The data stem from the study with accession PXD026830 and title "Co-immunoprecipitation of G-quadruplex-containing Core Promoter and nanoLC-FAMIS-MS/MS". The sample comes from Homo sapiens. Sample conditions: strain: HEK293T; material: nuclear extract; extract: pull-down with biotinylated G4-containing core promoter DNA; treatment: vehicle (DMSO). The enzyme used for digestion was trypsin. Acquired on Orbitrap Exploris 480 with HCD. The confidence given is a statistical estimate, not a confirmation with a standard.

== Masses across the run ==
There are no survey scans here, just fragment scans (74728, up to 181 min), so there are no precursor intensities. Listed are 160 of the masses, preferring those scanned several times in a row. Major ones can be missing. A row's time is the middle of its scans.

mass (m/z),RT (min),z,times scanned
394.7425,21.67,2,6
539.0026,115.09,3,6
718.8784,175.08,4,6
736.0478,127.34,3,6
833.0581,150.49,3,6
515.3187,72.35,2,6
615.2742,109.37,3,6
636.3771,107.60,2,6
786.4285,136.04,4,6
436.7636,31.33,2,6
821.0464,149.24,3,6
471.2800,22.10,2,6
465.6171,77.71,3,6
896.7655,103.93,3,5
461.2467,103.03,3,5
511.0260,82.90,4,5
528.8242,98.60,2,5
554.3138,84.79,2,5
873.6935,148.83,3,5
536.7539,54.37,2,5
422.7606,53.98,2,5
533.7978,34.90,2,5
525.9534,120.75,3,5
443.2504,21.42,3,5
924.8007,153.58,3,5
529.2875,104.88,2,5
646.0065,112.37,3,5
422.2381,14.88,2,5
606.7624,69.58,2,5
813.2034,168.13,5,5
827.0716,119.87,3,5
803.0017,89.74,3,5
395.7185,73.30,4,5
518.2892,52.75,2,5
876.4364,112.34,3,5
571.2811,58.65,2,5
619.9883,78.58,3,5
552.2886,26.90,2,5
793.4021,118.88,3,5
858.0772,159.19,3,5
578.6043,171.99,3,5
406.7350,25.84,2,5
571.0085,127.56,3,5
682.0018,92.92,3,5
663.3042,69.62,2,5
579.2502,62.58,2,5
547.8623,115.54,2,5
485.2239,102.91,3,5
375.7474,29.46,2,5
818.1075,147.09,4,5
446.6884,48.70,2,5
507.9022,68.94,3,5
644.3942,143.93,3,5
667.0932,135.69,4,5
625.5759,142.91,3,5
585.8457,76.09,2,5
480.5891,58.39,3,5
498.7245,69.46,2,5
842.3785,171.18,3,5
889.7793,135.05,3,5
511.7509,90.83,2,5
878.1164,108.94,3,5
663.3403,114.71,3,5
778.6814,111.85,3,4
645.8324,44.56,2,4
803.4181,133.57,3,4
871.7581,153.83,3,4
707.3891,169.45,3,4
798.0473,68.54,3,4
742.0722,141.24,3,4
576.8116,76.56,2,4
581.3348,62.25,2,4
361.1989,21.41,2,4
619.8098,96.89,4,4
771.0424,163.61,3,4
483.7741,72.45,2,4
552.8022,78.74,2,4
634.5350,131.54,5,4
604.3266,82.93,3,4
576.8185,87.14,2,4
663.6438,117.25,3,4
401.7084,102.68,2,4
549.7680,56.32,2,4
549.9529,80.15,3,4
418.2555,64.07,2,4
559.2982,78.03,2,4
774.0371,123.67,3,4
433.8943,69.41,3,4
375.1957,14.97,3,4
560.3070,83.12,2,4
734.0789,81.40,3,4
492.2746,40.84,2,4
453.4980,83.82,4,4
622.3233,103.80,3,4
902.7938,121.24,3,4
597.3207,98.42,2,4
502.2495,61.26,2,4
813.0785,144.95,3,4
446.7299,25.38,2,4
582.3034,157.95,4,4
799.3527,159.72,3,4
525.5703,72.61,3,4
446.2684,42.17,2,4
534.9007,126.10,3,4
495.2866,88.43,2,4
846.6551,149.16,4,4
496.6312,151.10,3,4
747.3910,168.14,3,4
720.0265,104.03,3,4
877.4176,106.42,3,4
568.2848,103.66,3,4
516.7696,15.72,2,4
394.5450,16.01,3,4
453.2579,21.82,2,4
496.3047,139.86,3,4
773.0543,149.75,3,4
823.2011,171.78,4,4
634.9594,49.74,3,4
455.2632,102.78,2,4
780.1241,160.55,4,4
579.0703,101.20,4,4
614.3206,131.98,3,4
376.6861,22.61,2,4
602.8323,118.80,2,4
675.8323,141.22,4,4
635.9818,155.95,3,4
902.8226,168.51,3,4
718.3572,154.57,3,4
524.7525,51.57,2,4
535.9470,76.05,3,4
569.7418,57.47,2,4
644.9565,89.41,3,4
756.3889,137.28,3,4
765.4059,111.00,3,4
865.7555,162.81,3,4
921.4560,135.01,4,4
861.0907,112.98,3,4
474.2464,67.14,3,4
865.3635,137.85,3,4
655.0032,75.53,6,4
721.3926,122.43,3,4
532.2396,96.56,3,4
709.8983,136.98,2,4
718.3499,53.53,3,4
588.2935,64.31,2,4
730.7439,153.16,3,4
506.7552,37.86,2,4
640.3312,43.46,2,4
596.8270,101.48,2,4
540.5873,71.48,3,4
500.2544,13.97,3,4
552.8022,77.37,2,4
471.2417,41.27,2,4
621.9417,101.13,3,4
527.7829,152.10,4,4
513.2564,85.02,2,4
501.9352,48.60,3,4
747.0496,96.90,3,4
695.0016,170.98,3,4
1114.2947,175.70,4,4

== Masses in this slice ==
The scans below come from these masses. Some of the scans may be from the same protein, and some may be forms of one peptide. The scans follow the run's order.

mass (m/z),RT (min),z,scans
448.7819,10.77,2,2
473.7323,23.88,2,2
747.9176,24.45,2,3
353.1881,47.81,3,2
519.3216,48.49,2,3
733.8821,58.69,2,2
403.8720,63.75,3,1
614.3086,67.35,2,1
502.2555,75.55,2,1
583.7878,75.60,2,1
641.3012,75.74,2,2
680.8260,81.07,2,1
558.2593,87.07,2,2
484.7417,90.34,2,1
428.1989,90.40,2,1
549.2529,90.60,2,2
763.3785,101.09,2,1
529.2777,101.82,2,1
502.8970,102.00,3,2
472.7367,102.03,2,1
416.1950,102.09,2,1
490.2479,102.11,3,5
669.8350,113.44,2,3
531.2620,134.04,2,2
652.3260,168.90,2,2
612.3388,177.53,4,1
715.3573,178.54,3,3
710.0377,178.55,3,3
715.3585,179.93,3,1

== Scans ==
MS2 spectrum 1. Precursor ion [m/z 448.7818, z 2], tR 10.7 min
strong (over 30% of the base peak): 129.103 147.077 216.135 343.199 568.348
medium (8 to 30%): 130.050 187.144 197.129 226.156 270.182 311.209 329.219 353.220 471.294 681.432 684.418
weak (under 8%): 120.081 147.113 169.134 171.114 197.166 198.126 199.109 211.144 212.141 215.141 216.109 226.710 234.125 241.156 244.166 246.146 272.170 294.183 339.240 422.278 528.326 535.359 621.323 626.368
Peak labels:
147.08  y1 +Q
246.15  y2 +V
343.20  y3 +P
471.29  y4 +K
568.35  y5 +P
681.43  y6 +L
216.14  b2 +SK
329.22  b3 +L
130.05  y1-17
198.13  b2-18
199.11  b2-17
311.21  b3-18
169.13  internal PV-28
197.13  internal PV
211.14  internal LP
226.16  internal PK
339.24  internal KLP
422.28  internal PKPV
What it could be:
1) SKLPKPVQ, high, 99%
From: Poly [ADP-ribose] polymerase 1 (PARP1, P09874)

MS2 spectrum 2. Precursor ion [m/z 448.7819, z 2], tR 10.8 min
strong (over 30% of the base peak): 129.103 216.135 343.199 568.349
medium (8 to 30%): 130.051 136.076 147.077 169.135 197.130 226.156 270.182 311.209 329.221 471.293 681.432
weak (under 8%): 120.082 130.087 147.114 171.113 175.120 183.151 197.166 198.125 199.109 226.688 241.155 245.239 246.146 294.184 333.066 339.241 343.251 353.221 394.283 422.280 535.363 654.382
Same precursor as scan 1 and at about the same time. Shared peaks include that scan's b2, b3, y1, y2, y3, y4, y5 and y6.
Peak labels:
147.08  y1 +Q
246.15  y2 +V
343.20  y3 +P
471.29  y4 +K
568.35  y5 +P
681.43  y6 +L
216.14  b2 +SK
329.22  b3 +L
130.05  y1-17
198.13  b2-18
199.11  b2-17
311.21  b3-18
169.14  internal PV-28
197.13  internal PV
226.16  internal PK
339.24  internal KLP
422.28  internal PKPV
What it could be:
1) SKLPKPVQ, high, 99%
From: Poly [ADP-ribose] polymerase 1 (PARP1, P09874)

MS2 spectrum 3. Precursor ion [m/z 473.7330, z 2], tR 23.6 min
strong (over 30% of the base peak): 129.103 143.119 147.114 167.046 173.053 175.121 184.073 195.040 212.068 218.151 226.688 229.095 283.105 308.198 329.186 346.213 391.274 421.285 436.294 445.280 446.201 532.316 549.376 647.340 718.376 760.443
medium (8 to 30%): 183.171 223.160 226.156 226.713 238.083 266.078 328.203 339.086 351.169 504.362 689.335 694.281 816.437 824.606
Peak labels:
147.11  y1 +K
218.15  y2 +A
346.21  y3 +Q
445.28  y4 +V
532.32  y5 +S
647.34  y6 +D
718.38  y7 +A
229.10  b2 +NN
129.10  y1-18
328.20  y3-18
329.19  y3-17
212.07  b2-17
283.11  b3-17
What it could be:
1) NNADSVQAK, high, 99%
From: Poly [ADP-ribose] polymerase 1 (PARP1, P09874)

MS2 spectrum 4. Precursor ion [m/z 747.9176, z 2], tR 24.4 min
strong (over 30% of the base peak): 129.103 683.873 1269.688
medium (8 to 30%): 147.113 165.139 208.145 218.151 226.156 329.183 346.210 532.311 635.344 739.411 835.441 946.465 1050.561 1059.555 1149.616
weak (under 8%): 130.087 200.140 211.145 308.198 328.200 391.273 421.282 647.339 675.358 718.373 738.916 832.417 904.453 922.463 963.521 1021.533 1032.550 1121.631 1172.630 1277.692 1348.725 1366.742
Against scan 3, this peptide measures about 548.37 Da heavier. Shared peaks include that scan's y1, y2, y3, y5, y6 and y7.
Peak labels:
147.11  y1 +K
218.15  y2 +A
346.21  y3 +Q
532.31  y5 +SV
647.34  y6 +D
718.37  y7 +A
832.42  y8 +N
946.47  y9 +N
1059.56  y10 +L
1172.63  y11 +L
1269.69  y12 +P
635.34  y12^2+
1366.74  y13 +P
683.87  y13^2+
226.16  b2 +KP
963.52  b9
1050.56  b10 +S
1277.69  b12 +VQ
1348.73  b13 +A
129.10  y1-18
130.09  y1-17
200.14  y2-18
328.20  y3-18
329.18  y3-17
675.36  y13-17^2+
208.15  b2-18
1032.55  b10-18
738.92  prec-18^2+
739.41  prec-17^2+
211.15  internal PL
308.20  internal PPL
421.28  internal PPLL
What it could be:
1) KPPLLNNADSVQAK, high, 99%
From: Poly [ADP-ribose] polymerase 1 (PARP1, P09874)

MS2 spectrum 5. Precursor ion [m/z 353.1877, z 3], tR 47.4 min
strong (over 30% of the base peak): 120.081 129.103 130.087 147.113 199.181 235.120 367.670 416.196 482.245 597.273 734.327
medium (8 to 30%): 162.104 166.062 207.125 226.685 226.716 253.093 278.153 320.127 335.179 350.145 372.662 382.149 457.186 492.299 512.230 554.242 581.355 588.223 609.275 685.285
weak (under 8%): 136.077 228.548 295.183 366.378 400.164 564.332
Peak labels:
147.11  y1 +K
278.15  y2 +M
335.18  y3 +G
482.25  y4 +F
597.27  y5 +D
734.33  y6 +H
367.67  y6^2+
416.20  y7^2+ +P
129.10  y1-18
130.09  y1-17
199.18  a2
207.13  internal PH-28
235.12  internal PH
253.09  internal HD
320.13  internal DFG
350.15  internal PHD
400.16  internal HDF
457.19  internal HDFG
120.08  F immonium
What it could be:
1) LIPHDFGMK, high, 99%
From: Poly [ADP-ribose] polymerase 1 (PARP1, P09874)

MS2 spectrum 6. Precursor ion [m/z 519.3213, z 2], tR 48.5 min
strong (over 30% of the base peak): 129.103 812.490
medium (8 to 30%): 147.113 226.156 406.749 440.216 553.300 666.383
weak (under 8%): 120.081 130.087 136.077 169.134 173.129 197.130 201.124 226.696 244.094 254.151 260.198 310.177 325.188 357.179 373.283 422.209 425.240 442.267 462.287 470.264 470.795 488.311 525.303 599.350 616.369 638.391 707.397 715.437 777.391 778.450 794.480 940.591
Peak labels:
147.11  y1 +K
260.20  y2 +I
373.28  y3 +L
488.31  y4 +D
616.37  y5 +Q
715.44  y6 +V
812.49  y7 +P
406.75  y7^2+
940.59  y8 +K
470.80  y8^2+
226.16  b2 +PK
778.45  b7
129.10  y1-18
130.09  y1-17
794.48  y7-18
462.29  y8-17^2+
169.13  internal PV-28
197.13  internal PV
244.09  internal QD
325.19  internal PVQ
357.18  internal QDL
440.22  internal PVQD
470.26  internal QDLI
553.30  internal PVQDL
666.38  internal PVQDLI
What it could be:
1) PKPVQDLIK, high, 99%
From: Poly [ADP-ribose] polymerase 1 (PARP1, P09874)

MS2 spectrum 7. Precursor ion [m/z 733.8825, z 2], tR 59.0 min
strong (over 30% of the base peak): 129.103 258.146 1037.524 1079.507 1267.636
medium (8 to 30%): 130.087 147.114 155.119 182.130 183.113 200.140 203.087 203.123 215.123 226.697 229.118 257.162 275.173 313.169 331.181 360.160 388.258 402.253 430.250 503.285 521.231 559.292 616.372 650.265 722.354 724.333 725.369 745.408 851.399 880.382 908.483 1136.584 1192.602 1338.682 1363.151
Peak labels:
147.11  y1 +K
275.17  y2 +Q
388.26  y3 +L
503.29  y4 +D
616.37  y5 +I
745.41  y6 +E
908.48  y7 +Y
1037.52  y8 +E
1136.58  y9 +V
1267.64  y10 +M
1338.68  y11 +A
200.14  b2 +KA
331.18  b3 +M
430.25  b4 +V
559.29  b5 +E
722.35  b6 +Y
851.40  b7 +E
1079.51  b9 +ID
1192.60  b10 +L
129.10  y1-18
130.09  y1-17
257.16  y2-18
258.15  y2-17
182.13  b2-18
183.11  b2-17
313.17  b3-18
402.25  a4
725.37  prec-17^2+
203.09  internal AM
229.12  internal VE
360.16  internal MVE
521.23  internal VEYE
What it could be:
1) KAMVEYEIDLQK, high, 99%
From: Poly [ADP-ribose] polymerase 1 (PARP1, P09874)

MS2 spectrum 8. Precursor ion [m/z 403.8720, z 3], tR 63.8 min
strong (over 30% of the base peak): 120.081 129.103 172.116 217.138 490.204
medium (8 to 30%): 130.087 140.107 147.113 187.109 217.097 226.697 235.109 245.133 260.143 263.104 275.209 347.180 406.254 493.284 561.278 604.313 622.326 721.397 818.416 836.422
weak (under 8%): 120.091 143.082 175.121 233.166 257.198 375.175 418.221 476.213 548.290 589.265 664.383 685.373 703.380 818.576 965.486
Peak labels: nothing assigned
What it could be: unknown

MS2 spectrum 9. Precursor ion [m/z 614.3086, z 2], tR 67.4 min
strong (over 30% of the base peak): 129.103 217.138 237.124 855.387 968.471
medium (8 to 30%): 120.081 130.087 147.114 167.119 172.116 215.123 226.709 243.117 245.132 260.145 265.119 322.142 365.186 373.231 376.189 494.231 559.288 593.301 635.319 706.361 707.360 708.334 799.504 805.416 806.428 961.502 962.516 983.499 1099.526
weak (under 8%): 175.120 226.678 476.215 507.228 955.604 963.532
Peak labels:
147.11  y1 +K
365.19  y3 +SM
494.23  y4 +E
593.30  y5 +V
708.33  y6 +D
855.39  y7 +F
968.47  y8 +I
1099.53  y9 +M
260.15  b2 +KM
373.23  b3 +I
635.32  b5 +FD
129.10  y1-18
130.09  y1-17
476.22  y4-18
243.12  b2-17
376.19  internal IFD
507.23  internal MIFD
120.08  F immonium
What it could be:
1) KMIFDVESMK, high, 99%
From: Poly [ADP-ribose] polymerase 1 (PARP1, P09874)

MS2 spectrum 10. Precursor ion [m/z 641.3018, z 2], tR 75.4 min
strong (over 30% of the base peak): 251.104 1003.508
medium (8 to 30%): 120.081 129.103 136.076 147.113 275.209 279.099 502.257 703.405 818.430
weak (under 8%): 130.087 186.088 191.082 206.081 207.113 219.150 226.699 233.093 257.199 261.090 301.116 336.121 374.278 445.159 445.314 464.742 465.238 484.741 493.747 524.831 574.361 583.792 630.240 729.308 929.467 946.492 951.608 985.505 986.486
Peak labels:
147.11  y1 +K
275.21  y2 +K
374.28  y3 +V
445.31  y4 +A
574.36  y5 +E
703.41  y6 +E
818.43  y7 +D
946.49  y8 +Q
1003.51  y9 +G
502.26  y9^2+
583.79  y10^2+ +Y
279.10  b2 +DY
336.12  b3 +G
129.10  y1-18
130.09  y1-17
257.20  y2-18
929.47  y8-17
464.74  y8-18^2+
465.24  y8-17^2+
985.51  y9-18
986.49  y9-17
493.75  y9-17^2+
261.09  b2-18
251.10  a2
186.09  internal GQ
301.12  internal GQD
445.16  internal DEEA
136.08  Y immonium
What it could be:
1) DYGQDEEAVKK, high, 99%
From: Poly [ADP-ribose] polymerase 1 (PARP1, P09874)

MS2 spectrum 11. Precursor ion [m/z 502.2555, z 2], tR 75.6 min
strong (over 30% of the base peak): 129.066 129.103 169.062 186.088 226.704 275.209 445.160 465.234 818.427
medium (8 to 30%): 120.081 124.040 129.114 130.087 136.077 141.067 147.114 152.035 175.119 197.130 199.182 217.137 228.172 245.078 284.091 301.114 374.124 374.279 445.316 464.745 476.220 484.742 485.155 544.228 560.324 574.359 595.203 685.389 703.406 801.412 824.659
Compared with scan 10, this peptide measures about 278.09 Da lighter. The peaks in common include scan 10's y1, y2, y3, y4, y5, y6 and y7.
Peak labels:
147.11  y1 +K
275.21  y2 +K
374.28  y3 +V
445.32  y4 +A
574.36  y5 +E
703.41  y6 +E
818.43  y7 +D
186.09  b2 +GQ
301.11  b3 +D
129.10  y1-18
130.09  y1-17
685.39  y6-18
801.41  y7-17
464.75  y8-18^2+
465.23  y8-17^2+
169.06  b2-17
284.09  b3-17
228.17  internal VK
245.08  internal DE
374.12  internal DEE
445.16  internal DEEA
What it could be:
1) GQDEEAVKK, high, 99%
From: Poly [ADP-ribose] polymerase 1 (PARP1, P09874)

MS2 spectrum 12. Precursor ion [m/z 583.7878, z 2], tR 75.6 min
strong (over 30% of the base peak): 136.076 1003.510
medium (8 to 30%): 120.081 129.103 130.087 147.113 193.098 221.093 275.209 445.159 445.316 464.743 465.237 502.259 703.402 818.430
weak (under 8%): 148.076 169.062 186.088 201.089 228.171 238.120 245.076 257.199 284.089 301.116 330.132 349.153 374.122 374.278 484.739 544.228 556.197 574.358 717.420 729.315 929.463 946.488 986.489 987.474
Against scan 10, the neutral mass is about 115.03 Da lighter. The peaks in common include scan 10's y3, y4, y5, y6, y7, y8, y9 and y9^2+. Shifted by that mass: that scan's b3 to 221.09 (b2 here).
Peak labels:
147.11  y1 +K
275.21  y2 +K
374.28  y3 +V
445.32  y4 +A
574.36  y5 +E
703.40  y6 +E
818.43  y7 +D
946.49  y8 +Q
1003.51  y9 +G
502.26  y9^2+
221.09  b2 +YG
349.15  b3 +Q
129.10  y1-18
130.09  y1-17
257.20  y2-18
929.46  y8-17
464.74  y8-18^2+
465.24  y8-17^2+
986.49  y9-17
193.10  a2
186.09  internal GQ
201.09  internal EA
228.17  internal VK
245.08  internal DE
301.12  internal GQD
330.13  internal EEA
374.12  internal DEE
445.16  internal DEEA
136.08  Y immonium
What it could be:
1) YGQDEEAVKK, high, 99%
From: Poly [ADP-ribose] polymerase 1 (PARP1, P09874)

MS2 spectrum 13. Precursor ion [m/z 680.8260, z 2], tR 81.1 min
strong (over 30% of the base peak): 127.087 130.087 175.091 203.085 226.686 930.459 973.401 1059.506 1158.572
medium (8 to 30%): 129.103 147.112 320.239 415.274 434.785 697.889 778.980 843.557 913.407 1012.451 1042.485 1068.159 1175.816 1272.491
Peak labels:
147.11  y1 +K
930.46  y7
1059.51  y8 +E
1158.57  y9 +V
203.09  b2 +AM
973.40  b8
129.10  y1-18
130.09  y1-17
1042.49  y8-17
175.09  a2
What it could be:
1) AMVEYEIDLQK with a sodium ion in place of a proton (+21.982 Da); the site is not settled, fairly high, 90%
From: Poly [ADP-ribose] polymerase 1 (PARP1, P09874)

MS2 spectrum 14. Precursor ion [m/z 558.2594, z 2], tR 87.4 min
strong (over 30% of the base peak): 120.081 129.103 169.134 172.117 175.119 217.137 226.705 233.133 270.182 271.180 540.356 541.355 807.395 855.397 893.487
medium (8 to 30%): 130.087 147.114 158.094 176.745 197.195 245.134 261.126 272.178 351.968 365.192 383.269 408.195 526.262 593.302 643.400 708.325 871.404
Relative to scan 9, this peptide measures about 112.10 Da lighter. Recurring here: scan 9's y1, y3, y5, y6 and y7. Moved by the same mass: that scan's b3 to 261.13 (b2 here).
Peak labels:
147.11  y1 +K
365.19  y3 +SM
593.30  y5 +VE
708.33  y6 +D
855.40  y7 +F
261.13  b2 +M[+15.9949]I
408.20  b3 +F
129.10  y1-18
130.09  y1-17
233.13  a2
526.26  prec-64^2+
120.08  F immonium
What it could be:
1) M[+15.9949]IFDVESMK, high, 99%
From: Poly [ADP-ribose] polymerase 1 (PARP1, P09874)

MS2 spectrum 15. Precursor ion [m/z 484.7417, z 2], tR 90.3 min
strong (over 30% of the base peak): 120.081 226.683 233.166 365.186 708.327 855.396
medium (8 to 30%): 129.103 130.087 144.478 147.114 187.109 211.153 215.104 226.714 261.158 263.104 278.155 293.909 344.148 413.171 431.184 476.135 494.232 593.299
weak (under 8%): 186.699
Against scan 9, the neutral mass is about 259.13 Da lighter. The peaks in common include that scan's y1, y3, y4, y5, y6 and y7.
Peak labels:
147.11  y1 +K
278.16  y2 +M
365.19  y3 +S
494.23  y4 +E
593.30  y5 +V
708.33  y6 +D
855.40  y7 +F
261.16  b2 +IF
129.10  y1-18
130.09  y1-17
233.17  a2
187.11  internal DV-28
215.10  internal DV
263.10  internal FD
344.15  internal DVE
120.08  F immonium
What it could be:
1) IFDVESMK, high, 99%
From: Poly [ADP-ribose] polymerase 1 (PARP1, P09874)

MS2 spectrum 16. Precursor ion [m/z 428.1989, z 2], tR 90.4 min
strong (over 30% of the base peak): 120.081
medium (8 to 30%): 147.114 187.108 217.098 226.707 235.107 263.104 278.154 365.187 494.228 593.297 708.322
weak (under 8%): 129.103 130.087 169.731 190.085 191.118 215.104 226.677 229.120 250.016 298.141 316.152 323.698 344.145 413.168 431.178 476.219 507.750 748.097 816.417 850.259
Relative to scan 15, this peptide measures about 113.09 Da lighter. The peaks in common include that scan's y1, y2, y3, y4, y5 and y6.
Peak labels:
147.11  y1 +K
278.15  y2 +M
365.19  y3 +S
494.23  y4 +E
593.30  y5 +V
708.32  y6 +D
263.10  b2 +FD
129.10  y1-18
130.09  y1-17
476.22  y4-18
235.11  a2
187.11  internal DV-28
215.10  internal DV
229.12  internal VE
298.14  internal VES-18
316.15  internal VES
344.15  internal DVE
431.18  internal DVES
120.08  F immonium
What it could be:
1) FDVESMK, high, 99%
From: Poly [ADP-ribose] polymerase 1 (PARP1, P09874)

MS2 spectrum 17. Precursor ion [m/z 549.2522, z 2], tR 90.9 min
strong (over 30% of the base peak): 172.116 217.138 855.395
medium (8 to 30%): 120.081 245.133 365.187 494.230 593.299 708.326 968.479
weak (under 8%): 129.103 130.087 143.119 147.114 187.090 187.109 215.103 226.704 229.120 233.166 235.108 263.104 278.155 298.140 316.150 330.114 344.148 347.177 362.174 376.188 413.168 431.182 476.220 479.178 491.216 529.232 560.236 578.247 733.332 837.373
Peak labels: nothing assigned
What it could be: unknown

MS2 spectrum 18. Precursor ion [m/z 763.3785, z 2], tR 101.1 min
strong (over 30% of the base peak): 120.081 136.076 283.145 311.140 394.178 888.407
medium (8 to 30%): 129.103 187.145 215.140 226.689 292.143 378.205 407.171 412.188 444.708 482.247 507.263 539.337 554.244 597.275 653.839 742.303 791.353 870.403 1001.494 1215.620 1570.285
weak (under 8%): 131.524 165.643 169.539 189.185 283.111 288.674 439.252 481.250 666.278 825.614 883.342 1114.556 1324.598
Peak labels:
482.25  y4
597.28  y5 +D
791.35  y6 +H[+57.0215]
888.41  y7 +P
444.71  y7^2+
1001.49  y8 +I
1215.62  y10 +TL
311.14  b2 +FY
412.19  b3 +T
129.10  y1-18
870.40  y7-18
394.18  b3-18
507.26  b4-18
283.15  a2
187.15  internal TL-28
215.14  internal TL
292.14  internal PH[+57.0215]
378.21  internal YTL
407.17  internal PH[+57.0215]D
742.30  internal PH[+57.0215]DFGM
120.08  F immonium
136.08  Y immonium
What it could be:
1) FYTLIPH[+57.0215]DFGMK, medium, 75%
From: Poly [ADP-ribose] polymerase 1 (PARP1, P09874), if the peptide is right

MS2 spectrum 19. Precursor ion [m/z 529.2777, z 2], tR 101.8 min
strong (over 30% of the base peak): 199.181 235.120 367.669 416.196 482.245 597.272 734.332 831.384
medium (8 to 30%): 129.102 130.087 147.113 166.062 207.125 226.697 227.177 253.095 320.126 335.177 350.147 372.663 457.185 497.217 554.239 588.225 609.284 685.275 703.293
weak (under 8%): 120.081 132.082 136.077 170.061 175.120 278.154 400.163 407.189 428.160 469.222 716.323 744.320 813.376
The same neutral mass as scan 5, at another charge, but 54 min later. Recurring here: scan 5's y1, y2, y3, y4, y5, y6, y6^2+ and y7^2+.
Peak labels:
147.11  y1 +K
278.15  y2 +M
335.18  y3 +G
482.25  y4 +F
597.27  y5 +D
734.33  y6 +H
367.67  y6^2+
831.38  y7 +P
416.20  y7^2+
227.18  b2 +LI
129.10  y1-18
130.09  y1-17
716.32  y6-18
813.38  y7-18
407.19  y7-18^2+
199.18  a2
207.13  internal PH-28
235.12  internal PH
253.10  internal HD
320.13  internal DFG
350.15  internal PHD
400.16  internal HDF
457.19  internal HDFG
497.22  internal PHDF
554.24  internal PHDFG
685.28  internal PHDFGM
120.08  F immonium
What it could be:
1) LIPHDFGMK, high, 99%
From: Poly [ADP-ribose] polymerase 1 (PARP1, P09874)

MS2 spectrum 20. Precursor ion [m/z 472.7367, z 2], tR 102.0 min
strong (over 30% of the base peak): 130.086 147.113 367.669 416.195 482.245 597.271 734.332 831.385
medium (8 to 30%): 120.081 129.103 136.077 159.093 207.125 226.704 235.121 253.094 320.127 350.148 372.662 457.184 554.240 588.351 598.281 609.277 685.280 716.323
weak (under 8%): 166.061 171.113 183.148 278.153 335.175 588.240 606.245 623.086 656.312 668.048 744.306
Compared with scan 19, the neutral mass is about 113.08 Da lighter. Shared peaks include that scan's y2, y3, y4, y5, y6, y6^2+, y7 and y7^2+.
Peak labels:
147.11  y1 +K
278.15  y2 +M
335.18  y3 +G
482.25  y4 +F
597.27  y5 +D
734.33  y6 +H
367.67  y6^2+
831.39  y7 +P
416.20  y7^2+
129.10  y1-18
130.09  y1-17
716.32  y6-18
183.15  a2
207.13  internal PH-28
235.12  internal PH
253.09  internal HD
320.13  internal DFG
350.15  internal PHD
457.18  internal HDFG
554.24  internal PHDFG
685.28  internal PHDFGM
120.08  F immonium
What it could be:
1) IPHDFGMK, high, 99%
From: Poly [ADP-ribose] polymerase 1 (PARP1, P09874)

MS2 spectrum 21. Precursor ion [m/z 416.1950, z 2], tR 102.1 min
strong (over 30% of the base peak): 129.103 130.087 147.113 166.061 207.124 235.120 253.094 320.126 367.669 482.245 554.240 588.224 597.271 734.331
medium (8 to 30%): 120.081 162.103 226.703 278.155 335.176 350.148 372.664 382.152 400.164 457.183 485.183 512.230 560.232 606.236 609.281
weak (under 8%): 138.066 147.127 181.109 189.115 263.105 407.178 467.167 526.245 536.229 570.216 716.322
Against scan 20, the neutral mass is about 113.08 Da lighter. Shared peaks include scan 20's y1, y2, y3, y4, y5, y6 and y6^2+.
Peak labels:
147.11  y1 +K
278.16  y2 +M
335.18  y3 +G
482.25  y4 +F
597.27  y5 +D
734.33  y6 +H
367.67  y6^2+
235.12  b2 +PH
350.15  b3 +D
554.24  b5 +FG
129.10  y1-18
130.09  y1-17
716.32  y6-18
536.23  b5-18
207.12  a2
526.25  a5
253.09  internal HD
263.11  internal DF
320.13  internal DFG
400.16  internal HDF
457.18  internal HDFG
120.08  F immonium
What it could be:
1) PHDFGMK, high, 99%
From: Poly [ADP-ribose] polymerase 1 (PARP1, P09874)

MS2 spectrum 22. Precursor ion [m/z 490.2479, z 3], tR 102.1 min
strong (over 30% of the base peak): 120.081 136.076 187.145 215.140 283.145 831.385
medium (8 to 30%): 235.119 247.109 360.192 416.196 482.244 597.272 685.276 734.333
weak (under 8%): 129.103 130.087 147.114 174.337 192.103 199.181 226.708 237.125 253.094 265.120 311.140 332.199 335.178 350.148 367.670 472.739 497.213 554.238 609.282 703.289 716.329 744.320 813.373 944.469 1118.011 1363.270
Against scan 5, this peptide measures about 411.18 Da heavier. Shared peaks include scan 5's y1, y3, y4, y5, y6, y6^2+ and y7^2+.
Peak labels:
147.11  y1 +K
335.18  y3 +GM
482.24  y4 +F
597.27  y5 +D
734.33  y6 +H
367.67  y6^2+
831.39  y7 +P
416.20  y7^2+
944.47  y8 +I
472.74  y8^2+
311.14  b2 +FY
129.10  y1-18
130.09  y1-17
813.37  y7-18
283.15  a2
187.15  internal TL-28
215.14  internal TL
235.12  internal PH
237.13  internal YT-28
247.11  internal YT-18
253.09  internal HD
265.12  internal YT
350.15  internal PHD
497.21  internal PHDF
554.24  internal PHDFG
685.28  internal PHDFGM
120.08  F immonium
136.08  Y immonium
What it could be:
1) FYTLIPHDFGMK, high, 99%
From: Poly [ADP-ribose] polymerase 1 (PARP1, P09874)

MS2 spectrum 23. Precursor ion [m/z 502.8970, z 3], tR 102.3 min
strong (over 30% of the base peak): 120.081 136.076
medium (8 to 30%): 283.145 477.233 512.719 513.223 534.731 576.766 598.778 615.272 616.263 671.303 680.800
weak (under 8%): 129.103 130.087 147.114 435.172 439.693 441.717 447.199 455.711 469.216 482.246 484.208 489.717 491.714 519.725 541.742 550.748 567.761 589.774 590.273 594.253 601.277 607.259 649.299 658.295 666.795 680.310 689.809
Compared with scan 22, this peptide measures about 37.95 Da heavier. The peaks in common include scan 22's y1 and y4. Shifted by that mass, divided by the ion's charge: scan 22's y7^2+ to 435.17, y8^2+ to 491.71.
Peak labels:
147.11  y1 +K
482.25  y4 +FGM
435.17  y7^2+ +PHD[+37.9469]
491.71  y8^2+ +I
598.78  y10^2+ +TL
680.31  y11^2+ +Y
513.22  b8^2+
615.27  b10^2+ +FG
680.80  b11^2+ +M
129.10  y1-18
130.09  y1-17
589.77  y10-18^2+
590.27  y10-17^2+
671.30  y11-18^2+
283.15  a2
120.08  F immonium
136.08  Y immonium
What it could be:
1) FYTLIPHDFGMK plus a calcium ion in place of two protons (+37.947 Da), site not determined, fairly high, 90%
From: Poly [ADP-ribose] polymerase 1 (PARP1, P09874)

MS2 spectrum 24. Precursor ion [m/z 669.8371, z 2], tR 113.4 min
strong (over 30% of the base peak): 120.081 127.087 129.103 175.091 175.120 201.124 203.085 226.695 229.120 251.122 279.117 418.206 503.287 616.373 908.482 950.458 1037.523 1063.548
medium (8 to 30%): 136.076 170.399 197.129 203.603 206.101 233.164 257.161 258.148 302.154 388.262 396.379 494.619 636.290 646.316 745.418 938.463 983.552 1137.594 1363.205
Relative to scan 13, this peptide measures about 21.98 Da lighter. Recurring here: scan 13's b2. Shifted by that mass: scan 13's y7 to 908.48, y8 to 1037.52.
Peak labels:
388.26  y3 +LQK
503.29  y4 +D
616.37  y5 +I
745.42  y6 +E
908.48  y7 +Y
1037.52  y8 +E
203.09  b2 +AM
302.15  b3 +V
129.10  y1-18
257.16  y2-18
258.15  y2-17
175.09  a2
136.08  Y immonium
What it could be:
1) AMVEYEIDLQK, high, 99%
From: Poly [ADP-ribose] polymerase 1 (PARP1, P09874)

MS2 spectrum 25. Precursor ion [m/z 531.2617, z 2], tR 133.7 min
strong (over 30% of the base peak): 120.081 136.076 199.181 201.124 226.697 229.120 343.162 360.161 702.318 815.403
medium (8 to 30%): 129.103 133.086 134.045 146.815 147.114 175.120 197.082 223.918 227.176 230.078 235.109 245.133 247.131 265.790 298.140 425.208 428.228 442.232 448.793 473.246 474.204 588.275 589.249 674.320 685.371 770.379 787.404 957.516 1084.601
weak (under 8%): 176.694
Peak labels:
134.05  y1 +D
247.13  y2 +L
229.12  b2 +VE
360.16  b3 +M
473.25  b4 +L
588.28  b5 +D
702.32  b6 +N
815.40  b7 +L
201.12  a2
674.32  a6
787.40  a7
343.16  internal LDN
474.20  internal MLDN
What it could be:
1) VEMLDNLLD, high, 99%
From: Poly [ADP-ribose] polymerase 1 (PARP1, P09874)

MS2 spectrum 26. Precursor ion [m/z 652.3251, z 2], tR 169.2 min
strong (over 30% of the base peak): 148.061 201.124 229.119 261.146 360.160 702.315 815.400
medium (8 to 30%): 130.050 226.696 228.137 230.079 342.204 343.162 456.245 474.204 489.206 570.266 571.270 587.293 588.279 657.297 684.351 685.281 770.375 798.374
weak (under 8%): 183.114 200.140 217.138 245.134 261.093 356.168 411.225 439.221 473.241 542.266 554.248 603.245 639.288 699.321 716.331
Against scan 25, this peptide measures about 242.13 Da heavier. Recurring here: that scan's b2, b3, b4, b6 and b7.
Peak labels:
148.06  y1 +E
261.15  y2 +I
229.12  b2 +VE
360.16  b3 +M
473.24  b4 +L
702.32  b6 +DN
815.40  b7 +L
130.05  y1-18
570.27  b5-18
798.37  b7-17
201.12  a2
200.14  internal NL-28
217.14  internal ML-28
228.14  internal NL
230.08  internal DN
245.13  internal ML
261.09  internal EM
342.20  internal LLD
343.16  internal LDN
456.25  internal LDNL
474.20  internal MLDN
489.21  internal EMLD
What it could be:
1) VEMLDNLLDIE, high, 99%
From: Poly [ADP-ribose] polymerase 1 (PARP1, P09874)

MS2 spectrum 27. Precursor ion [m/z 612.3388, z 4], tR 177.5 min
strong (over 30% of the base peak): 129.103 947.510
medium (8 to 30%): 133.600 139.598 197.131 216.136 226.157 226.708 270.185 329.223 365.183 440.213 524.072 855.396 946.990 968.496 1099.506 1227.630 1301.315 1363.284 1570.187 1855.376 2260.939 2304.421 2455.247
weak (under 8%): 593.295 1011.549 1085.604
Compared with scan 9, the neutral mass is about 1218.72 Da heavier. Shared peaks include scan 9's y3, y5, y7 and y9.
Peak labels:
365.18  y3 +SMK
593.30  y5 +VE
855.40  y7 +FD
1099.51  y9 +MI
1227.63  y10 +K
946.99  y16^2+
216.14  b2 +SK
329.22  b3 +L
129.10  y1-18
440.21  internal PVQD
What it could be:
1) SKLPKPVQDLIKMIFDVESMK, fairly high, 90%
From: Poly [ADP-ribose] polymerase 1 (PARP1, P09874)

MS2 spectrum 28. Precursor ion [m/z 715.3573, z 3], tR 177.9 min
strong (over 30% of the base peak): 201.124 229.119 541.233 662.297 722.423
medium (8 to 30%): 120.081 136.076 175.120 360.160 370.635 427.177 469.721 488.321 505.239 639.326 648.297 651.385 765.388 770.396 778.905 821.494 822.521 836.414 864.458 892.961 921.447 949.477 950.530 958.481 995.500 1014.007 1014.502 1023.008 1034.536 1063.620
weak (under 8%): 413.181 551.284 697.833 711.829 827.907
Peak labels:
175.12  y1 +R
488.32  y4 +SLL
651.39  y5 +Y
722.42  y6 +A
821.49  y7 +V
950.53  y8 +E
1063.62  y9 +I
778.91  y13^2+
836.41  y14^2+ +D
892.96  y15^2+ +L
958.48  y16^2+ +M
639.33  y16^3+
1023.01  y17^2+ +E
229.12  b2 +VE
360.16  b3 +M
770.40  y13-17^2+
827.91  y14-17^2+
949.48  y16-18^2+
1014.01  y17-18^2+
201.12  a2
136.08  Y immonium
1014.50  y17-18^2+ 13C
What it could be:
1) VEMLDNLLDIEVAYSLLR with a calcium ion in place of two protons (+37.947 Da); the site is not settled, fairly high, 90%
From: Poly [ADP-ribose] polymerase 1 (PARP1, P09874)

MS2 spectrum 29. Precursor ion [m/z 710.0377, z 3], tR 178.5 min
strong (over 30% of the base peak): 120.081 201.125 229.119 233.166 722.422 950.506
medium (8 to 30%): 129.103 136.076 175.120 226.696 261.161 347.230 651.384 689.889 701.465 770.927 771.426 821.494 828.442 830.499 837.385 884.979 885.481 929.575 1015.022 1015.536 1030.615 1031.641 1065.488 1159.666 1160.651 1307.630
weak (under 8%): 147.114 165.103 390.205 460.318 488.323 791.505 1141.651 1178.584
Against scan 28, the neutral mass is about 15.96 Da lighter. Recurring here: that scan's b2, y1, y4, y5, y6 and y7. Moved by the same mass, divided by the ion's charge: that scan's y13^2+ to 770.93, y14^2+ to 828.44, y15^2+ to 884.98, y16^2+ to 950.51, y17^2+ to 1015.02.
Peak labels:
175.12  y1 +R
488.32  y4 +SLL
651.38  y5 +Y
722.42  y6 +A
821.49  y7 +V
770.93  y13^2+
828.44  y14^2+ +D
884.98  y15^2+ +L
950.51  y16^2+ +M
1015.02  y17^2+ +E
229.12  b2 +VE
1065.49  b9
1178.58  b10 +I
1307.63  b11 +E
201.13  a2
136.08  Y immonium
771.43  y13^2+ 13C
885.48  y15^2+ 13C
What it could be:
1) VEMLDNLLDIEVAYSLLR plus a sodium ion in place of a proton (+21.982 Da), site not determined, fairly high, 90%
From: Poly [ADP-ribose] polymerase 1 (PARP1, P09874)

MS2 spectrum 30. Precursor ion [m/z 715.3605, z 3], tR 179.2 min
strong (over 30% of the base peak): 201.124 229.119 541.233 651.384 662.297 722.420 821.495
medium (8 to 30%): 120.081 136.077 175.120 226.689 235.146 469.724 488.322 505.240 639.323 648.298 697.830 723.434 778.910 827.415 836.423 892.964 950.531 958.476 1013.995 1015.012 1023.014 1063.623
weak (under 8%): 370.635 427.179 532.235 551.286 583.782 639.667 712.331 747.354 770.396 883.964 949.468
The same precursor as scan 28. A modification may sit on another residue here, which would move the fragments between the two sites. Recurring here: that scan's y7, y8, y9, y14^2+, y15^2+, y16^2+, y16^3+ and y17^2+.
Peak labels:
175.12  y1 +R
488.32  y4 +SLL
651.38  y5 +Y
722.42  y6 +A
821.50  y7 +V
950.53  y8 +E
1063.62  y9 +I
836.42  y14^2+
892.96  y15^2+ +L
958.48  y16^2+ +M
639.32  y16^3+
1023.01  y17^2+ +E
229.12  b2 +VE
827.42  y14-18^2+
883.96  y15-18^2+
949.47  y16-18^2+
1014.00  y17-18^2+
201.12  a2
136.08  Y immonium
What it could be:
1) VEMLDNLLDIEVAYSLLR with a calcium ion in place of two protons (+37.947 Da); the site is not settled, fairly high, 90%
From: Poly [ADP-ribose] polymerase 1 (PARP1, P09874)

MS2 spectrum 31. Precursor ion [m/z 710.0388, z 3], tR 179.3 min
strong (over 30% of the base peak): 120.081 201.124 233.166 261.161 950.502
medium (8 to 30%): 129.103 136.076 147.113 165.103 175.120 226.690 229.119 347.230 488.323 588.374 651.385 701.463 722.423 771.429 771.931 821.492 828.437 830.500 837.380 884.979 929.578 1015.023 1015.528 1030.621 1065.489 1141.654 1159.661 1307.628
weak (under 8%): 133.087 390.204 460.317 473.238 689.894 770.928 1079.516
The same precursor as scan 29. The peaks in common include scan 29's y5, y6, y7, y13^2+, y14^2+, y15^2+, y16^2+ and y17^2+.
Peak labels:
175.12  y1 +R
488.32  y4 +SLL
651.39  y5 +Y
722.42  y6 +A
821.49  y7 +V
770.93  y13^2+
828.44  y14^2+ +D
884.98  y15^2+ +L
950.50  y16^2+ +M
1015.02  y17^2+ +E
229.12  b2 +VE
1065.49  b9
1307.63  b11 +IE
201.12  a2
136.08  Y immonium
771.43  y13^2+ 13C
771.93  y13^2+ 13C2
1015.53  y17^2+ 13C
What it could be:
1) VEMLDNLLDIEVAYSLLR plus a sodium ion in place of a proton (+21.982 Da), site not determined, fairly high, 90%
From: Poly [ADP-ribose] polymerase 1 (PARP1, P09874)

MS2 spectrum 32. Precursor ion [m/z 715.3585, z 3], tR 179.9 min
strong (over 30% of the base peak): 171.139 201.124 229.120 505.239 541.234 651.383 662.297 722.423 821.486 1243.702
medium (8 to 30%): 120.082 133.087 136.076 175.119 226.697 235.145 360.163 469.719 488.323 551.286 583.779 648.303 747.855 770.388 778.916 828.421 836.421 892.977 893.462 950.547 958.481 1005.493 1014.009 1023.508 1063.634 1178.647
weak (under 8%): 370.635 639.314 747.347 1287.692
The same precursor as scan 28, but 2 min later. A modification may sit on another residue here, which would move the fragments between the two sites. Shared peaks include scan 28's y5, y6, y7, y8, y9, y14^2+, y15^2+ and y16^2+.
Peak labels:
175.12  y1 +R
488.32  y4 +SLL
651.38  y5 +Y
722.42  y6 +A
821.49  y7 +V
950.55  y8 +E
1063.63  y9 +I
1178.65  y10 +D
836.42  y14^2+
892.98  y15^2+ +L
958.48  y16^2+ +M
229.12  b2 +VE
360.16  b3 +M
1014.01  y17-18^2+
201.12  a2
136.08  Y immonium
What it could be:
1) VEMLDNLLDIEVAYSLLR with a calcium ion in place of two protons (+37.947 Da); the site is not settled, fairly high, 90%
From: Poly [ADP-ribose] polymerase 1 (PARP1, P09874)

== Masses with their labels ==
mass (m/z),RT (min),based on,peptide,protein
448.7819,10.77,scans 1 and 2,SKLPKPVQ,PARP1
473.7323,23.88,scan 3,NNADSVQAK,PARP1
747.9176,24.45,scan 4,KPPLLNNADSVQAK,PARP1
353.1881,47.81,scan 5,LIPHDFGMK,PARP1
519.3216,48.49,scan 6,PKPVQDLIK,PARP1
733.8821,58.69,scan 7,KAMVEYEIDLQK,PARP1
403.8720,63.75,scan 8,not assigned,-
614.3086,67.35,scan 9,KMIFDVESMK,PARP1
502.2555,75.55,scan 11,GQDEEAVKK,PARP1
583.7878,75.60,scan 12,YGQDEEAVKK,PARP1
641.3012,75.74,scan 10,DYGQDEEAVKK,PARP1
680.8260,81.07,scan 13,"AMVEYEIDLQK plus a sodium ion in place of a proton (+21.982 Da), site not determined",PARP1
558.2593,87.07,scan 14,M[+15.9949]IFDVESMK,PARP1
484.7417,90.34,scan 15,IFDVESMK,PARP1
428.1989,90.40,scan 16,FDVESMK,PARP1
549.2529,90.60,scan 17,not assigned,-
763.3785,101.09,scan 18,FYTLIPH[+57.0215]DFGMK (uncertain),"PARP1, if the peptide is right"
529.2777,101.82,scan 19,LIPHDFGMK,PARP1
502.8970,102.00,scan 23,FYTLIPHDFGMK + a calcium ion in place of two protons (+37.947 Da) (site open),PARP1
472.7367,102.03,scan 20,IPHDFGMK,PARP1
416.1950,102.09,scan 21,PHDFGMK,PARP1
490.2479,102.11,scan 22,FYTLIPHDFGMK,PARP1
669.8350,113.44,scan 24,AMVEYEIDLQK,PARP1
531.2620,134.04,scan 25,VEMLDNLLD,PARP1
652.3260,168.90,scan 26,VEMLDNLLDIE,PARP1
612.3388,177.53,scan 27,SKLPKPVQDLIKMIFDVESMK,PARP1
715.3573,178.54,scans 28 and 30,VEMLDNLLDIEVAYSLLR + a calcium ion in place of two protons (+37.947 Da) (site open),PARP1
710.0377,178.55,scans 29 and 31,"VEMLDNLLDIEVAYSLLR and a sodium ion in place of a proton (+21.982 Da), position not fixed by the fragments",PARP1
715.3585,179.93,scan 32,VEMLDNLLDIEVAYSLLR with a calcium ion in place of two protons (+37.947 Da) (unlocalised),PARP1

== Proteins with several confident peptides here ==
- Scans 1, 2, 3, 4, 5, 6, 7, 9, 10, 11, 12, 13, 14, 15, 16, 19, 20, 21, 22, 23, 24, 25, 26, 27, 28, 29, 30, 31 and 32: 21 peptides of Poly [ADP-ribose] polymerase 1 (PARP1, P09874). These scans cover residues 644-654, 663-695 and 736-779 of its 1014 residues. Scan 18 may belong here too.